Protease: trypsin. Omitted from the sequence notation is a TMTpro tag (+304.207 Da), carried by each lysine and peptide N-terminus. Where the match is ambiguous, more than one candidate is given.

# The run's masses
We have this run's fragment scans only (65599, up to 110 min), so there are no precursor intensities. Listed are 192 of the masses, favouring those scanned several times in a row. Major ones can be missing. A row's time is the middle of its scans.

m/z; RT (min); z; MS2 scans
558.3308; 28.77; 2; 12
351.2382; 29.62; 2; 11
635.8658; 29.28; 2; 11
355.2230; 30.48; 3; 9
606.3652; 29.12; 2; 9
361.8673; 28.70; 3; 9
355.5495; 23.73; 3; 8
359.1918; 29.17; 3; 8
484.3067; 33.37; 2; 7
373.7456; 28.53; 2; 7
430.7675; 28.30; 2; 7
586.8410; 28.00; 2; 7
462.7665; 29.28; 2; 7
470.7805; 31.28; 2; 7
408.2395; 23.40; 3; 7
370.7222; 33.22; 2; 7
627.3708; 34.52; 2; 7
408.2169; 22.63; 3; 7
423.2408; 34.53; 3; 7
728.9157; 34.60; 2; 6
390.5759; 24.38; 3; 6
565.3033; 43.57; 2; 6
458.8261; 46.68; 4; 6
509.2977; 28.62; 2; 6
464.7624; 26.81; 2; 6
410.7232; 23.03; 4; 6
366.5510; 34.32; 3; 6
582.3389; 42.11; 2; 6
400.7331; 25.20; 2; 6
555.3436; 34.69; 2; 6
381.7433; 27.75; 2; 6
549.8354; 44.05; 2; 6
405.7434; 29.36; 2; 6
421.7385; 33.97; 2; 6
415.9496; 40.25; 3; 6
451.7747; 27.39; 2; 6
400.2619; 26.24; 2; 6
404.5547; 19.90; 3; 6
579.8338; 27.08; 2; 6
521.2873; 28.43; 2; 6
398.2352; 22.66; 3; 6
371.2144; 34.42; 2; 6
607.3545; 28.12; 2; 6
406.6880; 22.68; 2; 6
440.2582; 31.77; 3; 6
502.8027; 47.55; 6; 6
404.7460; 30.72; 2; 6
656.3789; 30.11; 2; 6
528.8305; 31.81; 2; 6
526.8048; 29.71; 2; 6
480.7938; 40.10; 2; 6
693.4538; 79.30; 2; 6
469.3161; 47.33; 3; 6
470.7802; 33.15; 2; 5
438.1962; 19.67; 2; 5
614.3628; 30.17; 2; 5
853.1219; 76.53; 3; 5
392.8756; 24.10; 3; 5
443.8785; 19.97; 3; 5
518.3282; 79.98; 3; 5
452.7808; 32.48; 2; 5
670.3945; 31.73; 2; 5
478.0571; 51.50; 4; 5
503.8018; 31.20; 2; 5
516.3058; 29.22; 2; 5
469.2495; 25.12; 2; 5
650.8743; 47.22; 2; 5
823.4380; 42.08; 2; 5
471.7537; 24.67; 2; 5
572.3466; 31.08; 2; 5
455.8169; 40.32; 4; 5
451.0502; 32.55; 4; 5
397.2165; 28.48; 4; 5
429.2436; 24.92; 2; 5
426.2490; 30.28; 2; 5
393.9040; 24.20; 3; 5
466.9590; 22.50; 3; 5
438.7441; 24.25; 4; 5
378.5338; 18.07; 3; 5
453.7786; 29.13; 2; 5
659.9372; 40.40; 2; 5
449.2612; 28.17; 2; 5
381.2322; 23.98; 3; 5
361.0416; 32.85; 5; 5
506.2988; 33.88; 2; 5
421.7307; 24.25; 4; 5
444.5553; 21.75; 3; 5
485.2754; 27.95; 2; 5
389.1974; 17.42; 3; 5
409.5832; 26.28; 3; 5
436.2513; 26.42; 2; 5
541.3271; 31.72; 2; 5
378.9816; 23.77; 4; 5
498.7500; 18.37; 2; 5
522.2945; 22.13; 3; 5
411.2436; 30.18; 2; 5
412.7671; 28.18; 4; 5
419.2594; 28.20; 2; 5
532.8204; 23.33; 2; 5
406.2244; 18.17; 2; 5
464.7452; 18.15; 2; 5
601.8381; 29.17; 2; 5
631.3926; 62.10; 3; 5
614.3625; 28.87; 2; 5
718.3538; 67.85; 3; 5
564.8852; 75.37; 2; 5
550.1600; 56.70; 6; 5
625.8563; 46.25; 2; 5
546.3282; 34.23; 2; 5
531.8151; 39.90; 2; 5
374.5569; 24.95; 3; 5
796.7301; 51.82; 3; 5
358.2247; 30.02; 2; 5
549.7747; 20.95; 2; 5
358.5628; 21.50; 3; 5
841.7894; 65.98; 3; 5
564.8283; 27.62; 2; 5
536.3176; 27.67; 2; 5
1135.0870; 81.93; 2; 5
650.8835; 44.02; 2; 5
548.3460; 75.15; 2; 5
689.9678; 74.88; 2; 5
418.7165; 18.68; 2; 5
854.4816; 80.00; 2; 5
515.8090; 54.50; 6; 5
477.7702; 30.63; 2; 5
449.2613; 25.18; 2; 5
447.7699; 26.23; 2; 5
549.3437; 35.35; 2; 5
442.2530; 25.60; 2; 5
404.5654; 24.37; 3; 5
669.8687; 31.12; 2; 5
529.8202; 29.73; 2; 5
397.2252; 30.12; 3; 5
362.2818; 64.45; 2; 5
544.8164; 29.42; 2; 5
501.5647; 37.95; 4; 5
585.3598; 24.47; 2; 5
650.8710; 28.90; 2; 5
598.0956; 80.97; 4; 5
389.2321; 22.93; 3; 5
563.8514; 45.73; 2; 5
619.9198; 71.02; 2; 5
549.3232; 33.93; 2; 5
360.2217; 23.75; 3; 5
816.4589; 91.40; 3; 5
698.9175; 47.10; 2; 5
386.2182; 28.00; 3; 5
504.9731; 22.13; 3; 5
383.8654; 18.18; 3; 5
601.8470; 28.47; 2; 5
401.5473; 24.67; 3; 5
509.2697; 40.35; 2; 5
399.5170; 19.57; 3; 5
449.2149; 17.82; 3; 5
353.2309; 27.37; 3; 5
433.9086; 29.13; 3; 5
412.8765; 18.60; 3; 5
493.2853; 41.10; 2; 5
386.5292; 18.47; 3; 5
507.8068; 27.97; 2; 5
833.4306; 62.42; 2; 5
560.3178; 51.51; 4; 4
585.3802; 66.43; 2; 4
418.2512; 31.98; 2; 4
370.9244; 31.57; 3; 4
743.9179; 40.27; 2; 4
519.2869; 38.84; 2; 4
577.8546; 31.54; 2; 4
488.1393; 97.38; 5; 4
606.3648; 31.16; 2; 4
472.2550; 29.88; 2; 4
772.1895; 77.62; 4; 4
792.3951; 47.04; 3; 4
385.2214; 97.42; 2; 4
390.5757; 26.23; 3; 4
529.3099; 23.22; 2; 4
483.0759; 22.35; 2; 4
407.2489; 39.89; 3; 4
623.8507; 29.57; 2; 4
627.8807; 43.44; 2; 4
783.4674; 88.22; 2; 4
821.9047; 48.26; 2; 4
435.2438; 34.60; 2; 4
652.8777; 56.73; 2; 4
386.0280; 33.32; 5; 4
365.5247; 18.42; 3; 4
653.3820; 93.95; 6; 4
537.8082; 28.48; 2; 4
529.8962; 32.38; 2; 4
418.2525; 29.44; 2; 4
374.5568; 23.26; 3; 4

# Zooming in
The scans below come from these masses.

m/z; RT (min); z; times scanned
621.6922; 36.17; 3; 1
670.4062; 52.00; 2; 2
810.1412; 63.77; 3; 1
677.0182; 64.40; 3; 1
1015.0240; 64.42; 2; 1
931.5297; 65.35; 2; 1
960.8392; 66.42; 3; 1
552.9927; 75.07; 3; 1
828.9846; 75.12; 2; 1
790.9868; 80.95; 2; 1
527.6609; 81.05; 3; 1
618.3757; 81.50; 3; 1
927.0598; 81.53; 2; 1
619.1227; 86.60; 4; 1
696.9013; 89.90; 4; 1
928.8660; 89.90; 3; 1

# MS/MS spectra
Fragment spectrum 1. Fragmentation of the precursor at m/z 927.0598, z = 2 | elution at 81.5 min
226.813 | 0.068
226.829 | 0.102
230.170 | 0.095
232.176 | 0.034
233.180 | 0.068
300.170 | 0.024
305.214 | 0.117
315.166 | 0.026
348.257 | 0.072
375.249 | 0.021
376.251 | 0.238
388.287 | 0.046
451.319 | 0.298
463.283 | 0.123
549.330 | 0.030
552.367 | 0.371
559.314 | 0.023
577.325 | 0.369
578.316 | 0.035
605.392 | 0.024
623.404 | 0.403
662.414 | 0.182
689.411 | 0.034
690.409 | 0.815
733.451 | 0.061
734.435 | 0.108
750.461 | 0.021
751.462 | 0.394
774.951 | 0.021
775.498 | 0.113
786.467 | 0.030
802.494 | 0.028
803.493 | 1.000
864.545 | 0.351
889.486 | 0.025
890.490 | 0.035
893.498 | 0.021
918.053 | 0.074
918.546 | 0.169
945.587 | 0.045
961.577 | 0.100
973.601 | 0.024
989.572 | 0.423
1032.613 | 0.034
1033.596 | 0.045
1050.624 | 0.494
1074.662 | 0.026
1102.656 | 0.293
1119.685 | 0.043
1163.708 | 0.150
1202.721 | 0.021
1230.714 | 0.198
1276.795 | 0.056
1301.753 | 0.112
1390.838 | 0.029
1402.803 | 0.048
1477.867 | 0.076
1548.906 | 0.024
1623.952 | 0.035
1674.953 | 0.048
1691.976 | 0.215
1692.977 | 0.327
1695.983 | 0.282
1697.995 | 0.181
Putative IDs:
#1 ASNLIWLQATK | 0.99
Peak labels: internal IW = 300.170, cleaved tag = 305.214, internal SNL = 315.166, a1 = 348.257, b1 = 376.251, y1 = 451.319, b2 = 463.283, a3 = 549.330, y2 = 552.367, b3-H2O = 559.314, b3 = 577.325, y3-H2O = 605.392, y3 = 623.404, a4 = 662.414, b4 = 690.409, y4-H2O = 733.451, y4-NH3 = 734.435, y4 = 751.462, a5 = 775.498, b5-NH3 = 786.467, b5 = 803.493, y5 = 864.545, prec-H2O++ = 918.053, prec-NH3++ = 918.546, a6 = 961.577, b6 = 989.572, y6-H2O = 1032.613, y6-NH3 = 1033.596, y6 = 1050.624, a7 = 1074.662, b7 = 1102.656, y7 = 1163.708, a8 = 1202.721, b8 = 1230.714, y8 = 1276.795, b9 = 1301.753, y9 = 1390.838, b10 = 1402.803, y10 = 1477.867

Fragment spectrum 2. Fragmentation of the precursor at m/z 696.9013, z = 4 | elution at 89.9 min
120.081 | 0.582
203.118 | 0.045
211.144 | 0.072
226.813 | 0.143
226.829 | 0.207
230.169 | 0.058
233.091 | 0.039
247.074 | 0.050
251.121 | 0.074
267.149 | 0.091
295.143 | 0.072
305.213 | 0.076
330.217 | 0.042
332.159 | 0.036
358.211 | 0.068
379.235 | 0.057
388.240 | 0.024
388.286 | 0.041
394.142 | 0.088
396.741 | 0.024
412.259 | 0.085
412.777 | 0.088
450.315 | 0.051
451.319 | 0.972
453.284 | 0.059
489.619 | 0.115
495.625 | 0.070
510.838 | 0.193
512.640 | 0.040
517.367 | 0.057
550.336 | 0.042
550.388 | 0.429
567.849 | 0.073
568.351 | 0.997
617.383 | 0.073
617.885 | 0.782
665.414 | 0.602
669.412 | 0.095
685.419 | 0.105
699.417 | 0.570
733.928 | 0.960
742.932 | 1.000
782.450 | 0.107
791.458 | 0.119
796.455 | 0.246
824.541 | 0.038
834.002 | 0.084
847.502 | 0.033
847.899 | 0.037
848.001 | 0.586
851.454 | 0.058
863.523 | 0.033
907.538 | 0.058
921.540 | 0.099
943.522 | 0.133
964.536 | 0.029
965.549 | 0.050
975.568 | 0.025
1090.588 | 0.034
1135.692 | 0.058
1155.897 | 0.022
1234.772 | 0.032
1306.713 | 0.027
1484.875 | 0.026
Putative IDs:
#1 KSPVDVYSPLFFMDVK | 0.99
Peak labels: immonium F = 120.081, internal PL = 211.144, internal MD = 247.074, internal FF-CO = 267.149, internal FF = 295.143, cleaved tag = 305.213, internal PLF = 358.211, internal FMD = 394.142, b2++ = 412.777, y1 = 451.319, b4++ = 510.838, y2 = 550.388, b5++ = 568.351, b6++ = 617.885, y3 = 665.414, b7++ = 699.417, b8-H2O++ = 733.928, b8++ = 742.932, b9-H2O++ = 782.450, b9++ = 791.458, y4 = 796.455, b2 = 824.541, b10++ = 848.001, b11++ = 921.540, y5 = 943.522, y6 = 1090.588, b5 = 1135.692, b6 = 1234.772

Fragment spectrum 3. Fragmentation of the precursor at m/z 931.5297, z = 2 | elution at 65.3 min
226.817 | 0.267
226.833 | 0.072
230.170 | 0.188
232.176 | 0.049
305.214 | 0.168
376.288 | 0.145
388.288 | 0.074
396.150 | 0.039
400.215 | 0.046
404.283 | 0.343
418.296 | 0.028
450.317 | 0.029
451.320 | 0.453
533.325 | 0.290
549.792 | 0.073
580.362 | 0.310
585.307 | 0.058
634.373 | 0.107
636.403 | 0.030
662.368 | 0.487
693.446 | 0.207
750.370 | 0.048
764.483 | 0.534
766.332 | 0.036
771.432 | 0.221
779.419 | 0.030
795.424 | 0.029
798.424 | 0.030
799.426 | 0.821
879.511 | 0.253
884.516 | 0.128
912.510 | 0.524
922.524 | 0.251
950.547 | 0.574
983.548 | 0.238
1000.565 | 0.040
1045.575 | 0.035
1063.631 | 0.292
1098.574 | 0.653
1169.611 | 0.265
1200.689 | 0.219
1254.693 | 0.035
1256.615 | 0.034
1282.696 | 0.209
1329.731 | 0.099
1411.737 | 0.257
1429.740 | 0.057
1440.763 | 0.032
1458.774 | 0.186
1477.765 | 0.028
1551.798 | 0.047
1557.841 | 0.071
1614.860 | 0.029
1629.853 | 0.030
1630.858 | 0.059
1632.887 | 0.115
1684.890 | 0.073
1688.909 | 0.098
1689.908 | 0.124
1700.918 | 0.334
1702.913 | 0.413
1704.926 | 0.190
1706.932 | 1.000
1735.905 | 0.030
Putative IDs:
#1 VEEHIADALEK | 0.99
Peak labels: cleaved tag = 305.214, a1 = 376.288, internal EEH = 396.150, b1 = 404.283, y1 = 451.320, b2 = 533.325, b7++ = 549.792, y2 = 580.362, b8++ = 585.307, a3 = 634.373, b3 = 662.368, y3 = 693.446, y4 = 764.483, a4 = 771.432, b4 = 799.426, y5 = 879.511, a5 = 884.516, b5 = 912.510, prec-H2O++ = 922.524, y6 = 950.547, b6 = 983.548, y7 = 1063.631, b7 = 1098.574, b8 = 1169.611, y8 = 1200.689, a9 = 1254.693, b9 = 1282.696, y9 = 1329.731, b10 = 1411.737, y10-H2O = 1440.763, y10 = 1458.774

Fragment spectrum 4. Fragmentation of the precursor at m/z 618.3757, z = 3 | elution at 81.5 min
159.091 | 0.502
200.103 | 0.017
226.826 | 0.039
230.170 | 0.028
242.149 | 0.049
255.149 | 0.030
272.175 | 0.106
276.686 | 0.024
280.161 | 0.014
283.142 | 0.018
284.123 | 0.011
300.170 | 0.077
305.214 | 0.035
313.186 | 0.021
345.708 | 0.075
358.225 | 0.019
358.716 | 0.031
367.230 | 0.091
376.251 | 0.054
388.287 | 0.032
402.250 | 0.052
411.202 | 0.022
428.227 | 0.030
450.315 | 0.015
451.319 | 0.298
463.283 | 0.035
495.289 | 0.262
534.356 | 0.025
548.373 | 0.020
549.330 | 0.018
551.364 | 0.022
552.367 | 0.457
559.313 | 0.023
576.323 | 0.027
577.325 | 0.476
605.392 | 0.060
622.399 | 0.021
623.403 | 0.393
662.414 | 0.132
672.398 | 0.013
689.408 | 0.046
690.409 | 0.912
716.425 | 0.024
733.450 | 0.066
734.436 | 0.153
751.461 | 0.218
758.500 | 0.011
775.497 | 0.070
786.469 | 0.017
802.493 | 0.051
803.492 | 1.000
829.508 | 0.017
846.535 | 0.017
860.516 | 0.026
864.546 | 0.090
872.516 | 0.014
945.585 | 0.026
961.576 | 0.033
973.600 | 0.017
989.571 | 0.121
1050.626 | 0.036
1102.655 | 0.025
The same neutral mass as scan 1, at another charge and at about the same time. The peaks in common include scan 1's b6, b7, y1, y2, y3, y4, y5 and y6.
Putative IDs:
#1 ASNLIWLQATK | 0.99
Peak labels: immonium W = 159.091, internal QA = 200.103, internal LQ = 242.149, internal IW-CO = 272.175, y2++ = 276.686, internal IW = 300.170, cleaved tag = 305.214, internal LQA = 313.186, y4-H2O++ = 367.230, b1 = 376.251, internal WLQ = 428.227, y1 = 451.319, b2 = 463.283, y2-H2O = 534.356, a3 = 549.330, y2 = 552.367, b3-H2O = 559.313, b3 = 577.325, y3-H2O = 605.392, y3 = 623.403, a4 = 662.414, b4-H2O = 672.398, b4 = 690.409, y4-H2O = 733.450, y4-NH3 = 734.436, y4 = 751.461, a5 = 775.497, b5-NH3 = 786.469, b5 = 803.492, y5-H2O = 846.535, y5 = 864.546, a6 = 961.576, b6 = 989.571, y6 = 1050.626, b7 = 1102.655

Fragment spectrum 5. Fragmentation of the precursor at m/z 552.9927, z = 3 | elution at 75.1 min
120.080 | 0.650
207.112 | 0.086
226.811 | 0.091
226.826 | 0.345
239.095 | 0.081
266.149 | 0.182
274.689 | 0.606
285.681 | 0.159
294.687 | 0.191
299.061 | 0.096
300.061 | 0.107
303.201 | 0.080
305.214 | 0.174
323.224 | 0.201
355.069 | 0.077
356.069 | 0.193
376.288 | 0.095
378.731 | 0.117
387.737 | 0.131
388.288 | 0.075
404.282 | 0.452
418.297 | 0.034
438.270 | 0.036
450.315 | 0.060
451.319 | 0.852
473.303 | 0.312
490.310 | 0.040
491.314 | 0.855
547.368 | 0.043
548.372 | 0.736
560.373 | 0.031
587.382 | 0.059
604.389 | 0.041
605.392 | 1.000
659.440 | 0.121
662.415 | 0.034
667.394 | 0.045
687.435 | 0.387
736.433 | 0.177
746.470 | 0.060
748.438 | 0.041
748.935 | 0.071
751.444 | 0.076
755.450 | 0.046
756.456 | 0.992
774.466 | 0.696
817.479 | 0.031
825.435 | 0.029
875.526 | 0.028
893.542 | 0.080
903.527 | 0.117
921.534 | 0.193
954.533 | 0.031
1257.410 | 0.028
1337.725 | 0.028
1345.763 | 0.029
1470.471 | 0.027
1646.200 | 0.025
Putative IDs:
#1 VSPVSFMGPK | 0.99
Peak labels: immonium F = 120.080, y2++ = 274.689, y3-NH3++ = 294.687, y3++ = 303.201, cleaved tag = 305.214, a1 = 376.288, b1 = 404.282, y1 = 451.319, b2-H2O = 473.303, b2 = 491.314, y2 = 548.372, a3 = 560.373, y3-H2O = 587.382, y3 = 605.392, a4 = 659.440, b4 = 687.435, y4 = 736.433, a5 = 746.470, b5-H2O = 756.456, b5 = 774.466, a6 = 893.542, b6-H2O = 903.527, b6 = 921.534

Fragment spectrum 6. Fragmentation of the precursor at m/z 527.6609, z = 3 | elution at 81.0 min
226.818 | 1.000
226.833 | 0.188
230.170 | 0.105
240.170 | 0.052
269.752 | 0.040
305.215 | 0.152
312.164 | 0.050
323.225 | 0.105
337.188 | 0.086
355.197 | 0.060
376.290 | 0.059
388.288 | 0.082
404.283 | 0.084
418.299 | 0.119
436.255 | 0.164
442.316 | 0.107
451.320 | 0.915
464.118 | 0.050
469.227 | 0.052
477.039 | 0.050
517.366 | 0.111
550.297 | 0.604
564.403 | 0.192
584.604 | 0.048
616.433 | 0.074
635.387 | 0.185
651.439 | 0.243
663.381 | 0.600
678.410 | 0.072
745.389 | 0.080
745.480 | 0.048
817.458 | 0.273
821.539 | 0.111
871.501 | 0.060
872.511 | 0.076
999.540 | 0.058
Putative IDs:
#1 MNLPGLSIK | 0.99
Peak labels: cleaved tag = 305.215, internal PGLS = 355.197, b1 = 436.255, y1 = 451.320, b2 = 550.297, y2 = 564.403, a3 = 635.387, y3 = 651.439, b3 = 663.381, b5 = 817.458, y5 = 821.539

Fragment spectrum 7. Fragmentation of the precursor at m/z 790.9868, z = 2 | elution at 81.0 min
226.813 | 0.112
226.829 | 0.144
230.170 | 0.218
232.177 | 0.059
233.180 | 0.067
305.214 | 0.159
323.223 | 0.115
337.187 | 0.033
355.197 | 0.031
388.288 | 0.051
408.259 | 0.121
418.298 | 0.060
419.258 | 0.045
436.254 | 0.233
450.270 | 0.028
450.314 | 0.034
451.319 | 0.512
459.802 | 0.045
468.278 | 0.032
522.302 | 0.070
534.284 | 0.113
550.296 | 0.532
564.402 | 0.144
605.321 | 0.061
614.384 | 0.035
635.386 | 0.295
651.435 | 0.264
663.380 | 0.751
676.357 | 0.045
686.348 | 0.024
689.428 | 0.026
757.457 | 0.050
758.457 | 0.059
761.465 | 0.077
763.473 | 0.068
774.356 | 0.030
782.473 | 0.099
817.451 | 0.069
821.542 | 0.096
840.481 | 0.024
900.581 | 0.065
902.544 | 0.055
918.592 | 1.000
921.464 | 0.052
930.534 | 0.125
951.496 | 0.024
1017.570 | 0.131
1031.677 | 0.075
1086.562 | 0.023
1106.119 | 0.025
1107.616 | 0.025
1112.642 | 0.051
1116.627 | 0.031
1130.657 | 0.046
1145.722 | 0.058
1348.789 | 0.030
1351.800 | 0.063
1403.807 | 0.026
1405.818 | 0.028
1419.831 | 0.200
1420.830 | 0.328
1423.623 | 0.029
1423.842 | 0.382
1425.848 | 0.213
The same neutral mass as scan 6, in a different charge state and at about the same time. Recurring here: scan 6's b1, b2, b3, b5, y1, y2, y3 and y5.
Putative IDs:
#1 MNLPGLSIK | 0.99
Peak labels: cleaved tag = 305.214, internal PGLS = 355.197, a1 = 408.259, b1 = 436.254, y1 = 451.319, y6++ = 459.802, internal PGLSI = 468.278, a2 = 522.302, b2 = 550.296, y2 = 564.402, a3 = 635.386, y3 = 651.435, b3 = 663.380, prec-NH3++ = 782.473, b5 = 817.451, y5 = 821.542, y6-H2O = 900.581, a6 = 902.544, y6 = 918.592, b6 = 930.534, b7 = 1017.570, y7 = 1031.677, b8-H2O = 1112.642, b8 = 1130.657, y8 = 1145.722

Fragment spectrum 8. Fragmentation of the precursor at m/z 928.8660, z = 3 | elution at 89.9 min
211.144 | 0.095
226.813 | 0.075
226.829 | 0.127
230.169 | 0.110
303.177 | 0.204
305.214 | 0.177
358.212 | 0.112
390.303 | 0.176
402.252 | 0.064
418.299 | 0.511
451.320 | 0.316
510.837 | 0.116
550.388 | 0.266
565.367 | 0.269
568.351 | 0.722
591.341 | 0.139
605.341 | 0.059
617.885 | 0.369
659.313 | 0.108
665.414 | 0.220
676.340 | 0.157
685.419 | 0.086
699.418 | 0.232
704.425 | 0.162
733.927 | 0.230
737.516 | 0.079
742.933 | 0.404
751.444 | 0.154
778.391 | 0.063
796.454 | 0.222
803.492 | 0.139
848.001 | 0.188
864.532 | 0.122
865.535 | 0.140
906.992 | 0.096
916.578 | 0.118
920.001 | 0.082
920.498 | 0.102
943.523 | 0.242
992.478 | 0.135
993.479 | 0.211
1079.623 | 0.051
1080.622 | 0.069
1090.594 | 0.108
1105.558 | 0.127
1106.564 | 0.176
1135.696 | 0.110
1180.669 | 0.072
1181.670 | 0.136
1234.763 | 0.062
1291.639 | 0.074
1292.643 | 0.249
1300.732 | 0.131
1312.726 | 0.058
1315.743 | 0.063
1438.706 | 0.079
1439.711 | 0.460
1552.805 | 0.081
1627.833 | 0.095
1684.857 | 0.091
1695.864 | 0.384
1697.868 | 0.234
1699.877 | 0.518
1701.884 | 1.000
Same neutral mass as scan 2, at another charge and at about the same time. The peaks in common include that scan's b8++, b10++, y1, y2, y3, y4, y5 and y6.
Putative IDs:
#1 KSPVDVYSPLFFMDVK | 0.99
Peak labels: cleaved tag = 305.214, internal PLF = 358.212, y1 = 451.320, b4++ = 510.837, y2 = 550.388, b5++ = 568.351, b6++ = 617.885, y3 = 665.414, b7++ = 699.418, b8-H2O++ = 733.927, b1 = 737.516, b8++ = 742.933, y4 = 796.454, b10++ = 848.001, y5 = 943.523, y6 = 1090.594, b5 = 1135.696, b6 = 1234.763, y8 = 1300.732
Probable co-eluting peptide: LFWLSQTPFEQR, 2+, precursor 928.50. Ions: y2 = 303.177, b2 = 565.367, y5 = 676.340, b3 = 751.444, b4 = 864.532, y8 = 992.478, b6 = 1079.623, y9 = 1105.558, b7 = 1180.669, y10 = 1291.639, y11 = 1438.706

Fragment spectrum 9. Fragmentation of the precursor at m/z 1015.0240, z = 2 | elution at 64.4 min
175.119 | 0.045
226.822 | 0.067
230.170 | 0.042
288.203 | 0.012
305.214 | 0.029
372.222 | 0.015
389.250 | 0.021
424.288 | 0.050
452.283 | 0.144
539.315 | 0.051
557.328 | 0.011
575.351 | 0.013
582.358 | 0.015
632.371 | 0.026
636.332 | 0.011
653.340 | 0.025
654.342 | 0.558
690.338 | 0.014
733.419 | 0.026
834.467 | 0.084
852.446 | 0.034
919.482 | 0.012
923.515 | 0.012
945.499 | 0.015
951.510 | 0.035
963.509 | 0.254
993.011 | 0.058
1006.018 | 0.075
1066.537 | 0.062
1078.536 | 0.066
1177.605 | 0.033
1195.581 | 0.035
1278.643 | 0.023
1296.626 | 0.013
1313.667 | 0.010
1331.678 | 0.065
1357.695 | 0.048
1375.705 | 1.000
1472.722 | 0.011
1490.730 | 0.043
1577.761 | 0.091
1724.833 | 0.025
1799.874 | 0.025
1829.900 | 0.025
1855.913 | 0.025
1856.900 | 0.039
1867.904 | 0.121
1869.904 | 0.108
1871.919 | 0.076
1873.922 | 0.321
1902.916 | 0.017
Putative IDs:
#1 FSDPTVDETTGSVTLR | 0.99
Peak labels: y1 = 175.119, y2 = 288.203, cleaved tag = 305.214, y3-NH3 = 372.222, y3 = 389.250, a1 = 424.288, b1 = 452.283, b2 = 539.315, y5 = 575.351, y6 = 632.371, b3-H2O = 636.332, b3 = 654.342, y7 = 733.419, y8 = 834.467, b5 = 852.446, a6 = 923.515, y9-H2O = 945.499, b6 = 951.510, y9 = 963.509, prec-H2O++ = 1006.018, b7 = 1066.537, y10 = 1078.536, y11 = 1177.605, b8 = 1195.581, y12 = 1278.643, b9 = 1296.626, y13-H2O = 1357.695, y13 = 1375.705, y14-H2O = 1472.722, y14 = 1490.730, y15 = 1577.761

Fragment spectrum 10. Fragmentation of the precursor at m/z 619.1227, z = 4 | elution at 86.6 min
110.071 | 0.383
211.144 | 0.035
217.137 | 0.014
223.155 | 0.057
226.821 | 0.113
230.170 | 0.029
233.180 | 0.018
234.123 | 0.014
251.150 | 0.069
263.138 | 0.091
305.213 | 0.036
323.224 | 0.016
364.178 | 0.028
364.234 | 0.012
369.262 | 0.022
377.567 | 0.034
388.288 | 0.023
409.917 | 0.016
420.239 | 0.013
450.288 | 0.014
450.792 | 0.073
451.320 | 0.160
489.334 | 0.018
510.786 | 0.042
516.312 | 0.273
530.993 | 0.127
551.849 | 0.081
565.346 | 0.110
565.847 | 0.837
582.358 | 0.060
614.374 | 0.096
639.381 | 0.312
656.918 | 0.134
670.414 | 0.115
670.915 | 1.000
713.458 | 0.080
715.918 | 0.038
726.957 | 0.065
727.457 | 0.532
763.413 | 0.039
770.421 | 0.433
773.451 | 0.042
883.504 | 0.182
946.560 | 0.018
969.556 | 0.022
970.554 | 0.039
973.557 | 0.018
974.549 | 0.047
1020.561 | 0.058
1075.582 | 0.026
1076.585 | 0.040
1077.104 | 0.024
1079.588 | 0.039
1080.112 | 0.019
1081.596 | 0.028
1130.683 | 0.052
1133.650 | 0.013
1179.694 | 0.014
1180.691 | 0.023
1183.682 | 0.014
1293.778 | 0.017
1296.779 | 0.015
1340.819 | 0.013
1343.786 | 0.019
Putative IDs:
#1 KYMVPLIHLMGMK | 0.99
Peak labels: immonium H = 110.071, internal PL = 211.144, internal IH-CO = 223.155, internal IH = 251.150, cleaved tag = 305.213, internal LIH = 364.234, b1++ = 369.262, b2++ = 450.792, y1 = 451.320, y6++ = 510.786, b3++ = 516.312, b8+++ = 530.993, b4++ = 565.847, y2 = 582.358, b5++ = 614.374, y3 = 639.381, b6++ = 670.915, b7++ = 727.457, y4 = 770.421, y5 = 883.504, b11++ = 946.560, y6 = 1020.561, b4 = 1130.683, y7 = 1133.650, b6 = 1340.819, y9 = 1343.786

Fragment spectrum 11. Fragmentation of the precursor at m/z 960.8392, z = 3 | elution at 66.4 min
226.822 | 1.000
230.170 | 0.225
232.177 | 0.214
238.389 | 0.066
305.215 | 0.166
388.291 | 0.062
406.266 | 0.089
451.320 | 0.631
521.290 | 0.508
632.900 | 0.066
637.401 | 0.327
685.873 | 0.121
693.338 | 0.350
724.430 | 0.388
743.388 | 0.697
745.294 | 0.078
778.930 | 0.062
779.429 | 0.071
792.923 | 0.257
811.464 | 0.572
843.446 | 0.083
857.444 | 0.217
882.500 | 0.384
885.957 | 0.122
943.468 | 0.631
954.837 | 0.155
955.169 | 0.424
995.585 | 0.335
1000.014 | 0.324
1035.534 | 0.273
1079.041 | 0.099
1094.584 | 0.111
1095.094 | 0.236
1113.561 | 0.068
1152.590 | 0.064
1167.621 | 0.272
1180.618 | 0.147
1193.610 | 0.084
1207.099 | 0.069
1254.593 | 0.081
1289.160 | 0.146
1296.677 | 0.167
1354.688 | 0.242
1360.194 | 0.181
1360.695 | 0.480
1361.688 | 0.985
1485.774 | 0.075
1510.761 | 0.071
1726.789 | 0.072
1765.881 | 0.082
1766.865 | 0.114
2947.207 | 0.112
Putative IDs:
#1 TDGDKGSTDVEGDLASSWK | 0.99
Peak labels: cleaved tag = 305.215, b1 = 406.266, y1 = 451.320, b2 = 521.290, y2 = 637.401, b8++ = 685.873, b4 = 693.338, y3 = 724.430, b9++ = 743.388, b10++ = 792.923, y4 = 811.464, b11++ = 857.444, y5 = 882.500, b12++ = 885.957, b13++ = 943.468, prec-H2O+++ = 954.837, prec-NH3+++ = 955.169, y6 = 995.585, b14++ = 1000.014, b15++ = 1035.534, b16++ = 1079.041, y15++ = 1094.584, y15++ iso1 = 1095.094, b17-H2O++ = 1113.561, y8 = 1167.621, y17++ = 1180.618, b18-NH3++ = 1207.099, y9 = 1296.677, b9 = 1485.774, y11 = 1510.761

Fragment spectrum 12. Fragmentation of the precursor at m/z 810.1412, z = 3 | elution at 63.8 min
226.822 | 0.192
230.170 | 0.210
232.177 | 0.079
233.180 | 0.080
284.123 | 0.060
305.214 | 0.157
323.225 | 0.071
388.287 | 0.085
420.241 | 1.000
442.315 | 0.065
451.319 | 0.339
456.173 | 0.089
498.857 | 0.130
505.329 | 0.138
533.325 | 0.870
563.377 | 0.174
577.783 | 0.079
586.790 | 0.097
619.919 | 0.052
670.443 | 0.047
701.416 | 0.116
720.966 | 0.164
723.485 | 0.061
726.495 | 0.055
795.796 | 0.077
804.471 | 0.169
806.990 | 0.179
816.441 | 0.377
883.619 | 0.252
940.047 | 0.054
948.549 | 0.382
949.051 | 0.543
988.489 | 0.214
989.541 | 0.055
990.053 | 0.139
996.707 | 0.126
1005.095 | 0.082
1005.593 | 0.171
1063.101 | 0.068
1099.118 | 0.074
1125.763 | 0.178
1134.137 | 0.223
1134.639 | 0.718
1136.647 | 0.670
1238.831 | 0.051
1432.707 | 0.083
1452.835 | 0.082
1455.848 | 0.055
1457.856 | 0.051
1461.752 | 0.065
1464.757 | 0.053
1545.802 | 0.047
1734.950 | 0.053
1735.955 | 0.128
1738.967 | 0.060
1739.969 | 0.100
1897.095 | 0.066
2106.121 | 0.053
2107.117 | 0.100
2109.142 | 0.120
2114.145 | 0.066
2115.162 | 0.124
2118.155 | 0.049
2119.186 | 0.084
Putative IDs:
#1 DIPADGDTTIEIKK | 0.99
Peak labels: internal PAD = 284.123, cleaved tag = 305.214, b1 = 420.241, y2++ = 442.315, y1 = 451.319, internal PADGD = 456.173, y3++ = 498.857, a2 = 505.329, b2 = 533.325, y4++ = 563.377, y5++ = 619.919, y6++ = 670.443, b4 = 701.416, y7++ = 720.966, prec-NH3+++ = 804.471, y9++ = 806.990, b5 = 816.441, y2 = 883.619, y12++ = 948.549, y12++ iso1 = 949.051, b7 = 988.489, y3 = 996.707, y13++ = 1005.095, y13++ iso1 = 1005.593, y5 = 1238.831, b11 = 1432.707, b12 = 1545.802

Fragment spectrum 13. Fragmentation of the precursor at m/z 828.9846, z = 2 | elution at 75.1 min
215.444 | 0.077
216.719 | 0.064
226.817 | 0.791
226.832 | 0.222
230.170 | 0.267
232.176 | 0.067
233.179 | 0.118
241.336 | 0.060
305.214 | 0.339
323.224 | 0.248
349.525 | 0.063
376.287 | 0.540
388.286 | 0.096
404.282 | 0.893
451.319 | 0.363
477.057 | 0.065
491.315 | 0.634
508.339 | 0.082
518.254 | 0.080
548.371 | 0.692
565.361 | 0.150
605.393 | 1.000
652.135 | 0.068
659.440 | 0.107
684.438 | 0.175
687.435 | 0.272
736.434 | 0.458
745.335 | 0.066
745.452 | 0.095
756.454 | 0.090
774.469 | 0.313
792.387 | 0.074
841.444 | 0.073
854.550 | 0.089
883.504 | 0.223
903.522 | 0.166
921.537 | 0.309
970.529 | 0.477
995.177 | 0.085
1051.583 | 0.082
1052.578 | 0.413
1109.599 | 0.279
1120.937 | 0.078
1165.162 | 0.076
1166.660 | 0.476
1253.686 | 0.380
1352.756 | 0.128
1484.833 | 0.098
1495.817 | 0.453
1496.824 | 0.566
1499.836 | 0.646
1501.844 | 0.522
The same neutral mass as scan 5, at another charge and at about the same time. The peaks in common include scan 5's b2, b4, b5, b6, y1, y2, y3 and y4.
Putative IDs:
#1 VSPVSFMGPK | 0.99
Peak labels: cleaved tag = 305.214, a1 = 376.287, b1 = 404.282, y1 = 451.319, b2 = 491.315, y2 = 548.371, y3 = 605.393, a4 = 659.440, b4 = 687.435, y4 = 736.434, b5-H2O = 756.454, b5 = 774.469, y5 = 883.504, b6-H2O = 903.522, b6 = 921.537, y6 = 970.529, y7-H2O = 1051.583, b7 = 1052.578, b8 = 1109.599, y8 = 1166.660, y9 = 1253.686

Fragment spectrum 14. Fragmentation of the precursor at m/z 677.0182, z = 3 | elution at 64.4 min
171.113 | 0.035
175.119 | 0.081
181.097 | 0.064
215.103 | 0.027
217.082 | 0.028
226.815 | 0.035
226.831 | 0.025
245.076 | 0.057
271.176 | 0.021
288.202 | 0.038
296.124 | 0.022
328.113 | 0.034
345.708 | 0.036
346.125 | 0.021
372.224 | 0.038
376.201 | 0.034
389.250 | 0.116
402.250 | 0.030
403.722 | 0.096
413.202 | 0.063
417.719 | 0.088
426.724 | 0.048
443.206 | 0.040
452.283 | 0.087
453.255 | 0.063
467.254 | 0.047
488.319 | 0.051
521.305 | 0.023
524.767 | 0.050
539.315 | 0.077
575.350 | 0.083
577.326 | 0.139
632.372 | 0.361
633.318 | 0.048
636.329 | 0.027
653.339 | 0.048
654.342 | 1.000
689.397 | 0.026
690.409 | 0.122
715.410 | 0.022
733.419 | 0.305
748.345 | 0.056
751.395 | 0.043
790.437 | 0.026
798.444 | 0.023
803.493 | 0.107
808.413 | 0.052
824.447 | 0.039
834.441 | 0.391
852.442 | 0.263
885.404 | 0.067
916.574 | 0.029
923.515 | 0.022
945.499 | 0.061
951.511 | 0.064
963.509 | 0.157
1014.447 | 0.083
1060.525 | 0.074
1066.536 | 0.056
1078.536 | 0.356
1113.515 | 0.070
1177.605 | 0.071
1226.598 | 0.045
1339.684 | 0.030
Same neutral mass as scan 9, at another charge and at about the same time. Shared peaks include that scan's y2, y3, y5, y6, y7, y9, y10 and y11.
Putative IDs:
#1 FSDPTVDETTGSVTLR | 0.99
Peak labels: y1 = 175.119, internal VD = 215.103, internal DE-CO = 217.082, internal DE = 245.076, y2-NH3 = 271.176, y2 = 288.202, internal DET-H2O = 328.113, internal DET = 346.125, y3-NH3 = 372.224, y3 = 389.250, internal DPTV = 413.202, b1 = 452.283, y4 = 488.319, b2-H2O = 521.305, b2 = 539.315, y5 = 575.350, y6 = 632.372, b3-H2O = 636.329, b3 = 654.342, y7-H2O = 715.410, y7 = 733.419, b4 = 751.395, a5 = 824.447, b5 = 852.442, a6 = 923.515, y9-H2O = 945.499, b6 = 951.511, y9 = 963.509, y10-H2O = 1060.525, b7 = 1066.536, y10 = 1078.536, y11 = 1177.605
Probable co-eluting peptide: GNTILLVEHDEDTIR, 3+, precursor 677.03. Ions: b3 = 577.326, y5 = 633.318, b4 = 690.409, y6 = 748.345, b5 = 803.493, y7 = 885.404, b6 = 916.574, y8 = 1014.447, y9 = 1113.515, y10 = 1226.598, y11 = 1339.684

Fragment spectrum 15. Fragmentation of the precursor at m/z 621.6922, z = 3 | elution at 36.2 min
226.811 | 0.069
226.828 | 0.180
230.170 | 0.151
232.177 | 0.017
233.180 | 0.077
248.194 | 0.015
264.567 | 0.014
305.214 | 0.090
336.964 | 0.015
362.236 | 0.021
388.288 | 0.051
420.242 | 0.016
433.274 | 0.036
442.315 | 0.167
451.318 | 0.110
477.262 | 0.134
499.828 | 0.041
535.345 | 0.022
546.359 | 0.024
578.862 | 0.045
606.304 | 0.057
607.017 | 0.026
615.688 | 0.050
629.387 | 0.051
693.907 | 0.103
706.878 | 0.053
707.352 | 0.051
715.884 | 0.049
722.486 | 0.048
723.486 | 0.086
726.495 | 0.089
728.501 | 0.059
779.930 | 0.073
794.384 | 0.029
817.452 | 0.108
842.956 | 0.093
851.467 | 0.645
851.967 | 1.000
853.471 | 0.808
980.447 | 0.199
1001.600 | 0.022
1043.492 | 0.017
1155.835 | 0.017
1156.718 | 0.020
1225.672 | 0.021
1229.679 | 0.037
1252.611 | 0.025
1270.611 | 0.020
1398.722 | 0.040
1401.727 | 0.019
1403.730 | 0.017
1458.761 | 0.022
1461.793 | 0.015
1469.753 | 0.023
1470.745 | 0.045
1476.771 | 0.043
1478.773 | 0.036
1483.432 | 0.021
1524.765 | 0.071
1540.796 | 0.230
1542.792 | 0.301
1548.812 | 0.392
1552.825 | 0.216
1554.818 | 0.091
Putative IDs:
#1 GDETSADKK | 0.99
Peak labels: cleaved tag = 305.214, b1 = 362.236, y2++ = 442.315, y1 = 451.318, b2 = 477.262, y3++ = 499.828, y4++ = 535.345, y5++ = 578.862, b3 = 606.304, prec-H2O+++ = 615.688, y6++ = 629.387, y7++ = 693.907, b8++ = 706.878, b4 = 707.352, b5 = 794.384, b7 = 980.447, y5 = 1156.718

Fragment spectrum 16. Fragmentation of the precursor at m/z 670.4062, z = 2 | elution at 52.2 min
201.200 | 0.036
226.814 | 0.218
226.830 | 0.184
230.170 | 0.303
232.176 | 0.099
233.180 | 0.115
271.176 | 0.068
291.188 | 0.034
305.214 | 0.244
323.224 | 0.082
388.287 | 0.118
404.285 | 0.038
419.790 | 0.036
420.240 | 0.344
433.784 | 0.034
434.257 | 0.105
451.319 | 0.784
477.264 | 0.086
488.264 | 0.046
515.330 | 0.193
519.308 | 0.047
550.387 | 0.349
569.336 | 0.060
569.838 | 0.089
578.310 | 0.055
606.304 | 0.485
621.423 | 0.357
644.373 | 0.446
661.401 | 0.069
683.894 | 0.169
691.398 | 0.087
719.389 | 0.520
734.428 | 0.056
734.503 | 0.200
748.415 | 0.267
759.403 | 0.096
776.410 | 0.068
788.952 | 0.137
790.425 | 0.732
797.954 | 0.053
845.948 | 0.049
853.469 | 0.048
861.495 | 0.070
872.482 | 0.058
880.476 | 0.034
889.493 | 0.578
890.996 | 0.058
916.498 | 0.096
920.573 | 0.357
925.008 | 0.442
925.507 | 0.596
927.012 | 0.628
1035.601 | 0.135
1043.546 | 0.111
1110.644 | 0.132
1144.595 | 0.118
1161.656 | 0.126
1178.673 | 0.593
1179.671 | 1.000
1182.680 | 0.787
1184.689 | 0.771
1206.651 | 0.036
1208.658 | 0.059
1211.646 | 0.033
Putative IDs:
#1 DGELAVK | 0.99
Peak labels: cleaved tag = 305.214, b1 = 420.240, y1 = 451.319, b2 = 477.264, y2 = 550.387, a3 = 578.310, b3 = 606.304, y3 = 621.423, prec-H2O++ = 661.401, a4 = 691.398, b4 = 719.389, y4 = 734.503, b5 = 790.425, a6 = 861.495, b6 = 889.493, y6 = 920.573
Probable co-eluting peptide: EKTGNLDEVQIR, 3+, precursor 670.72. Ions: y4 = 515.330, y5 = 644.373, y6 = 759.403, y7 = 872.482, y9 = 1043.546, y10 = 1144.595

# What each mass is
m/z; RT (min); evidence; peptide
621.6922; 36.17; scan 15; GDETSADKK
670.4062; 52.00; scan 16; DGELAVK
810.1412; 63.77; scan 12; DIPADGDTTIEIKK
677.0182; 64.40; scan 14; FSDPTVDETTGSVTLR
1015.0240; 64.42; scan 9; FSDPTVDETTGSVTLR
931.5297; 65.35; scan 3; VEEHIADALEK
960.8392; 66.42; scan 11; TDGDKGSTDVEGDLASSWK
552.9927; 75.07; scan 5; VSPVSFMGPK
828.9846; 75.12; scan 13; VSPVSFMGPK
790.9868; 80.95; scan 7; MNLPGLSIK
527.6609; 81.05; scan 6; MNLPGLSIK
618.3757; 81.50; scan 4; ASNLIWLQATK
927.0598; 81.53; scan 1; ASNLIWLQATK
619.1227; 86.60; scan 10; KYMVPLIHLMGMK
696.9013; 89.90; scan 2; KSPVDVYSPLFFMDVK
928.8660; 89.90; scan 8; KSPVDVYSPLFFMDVK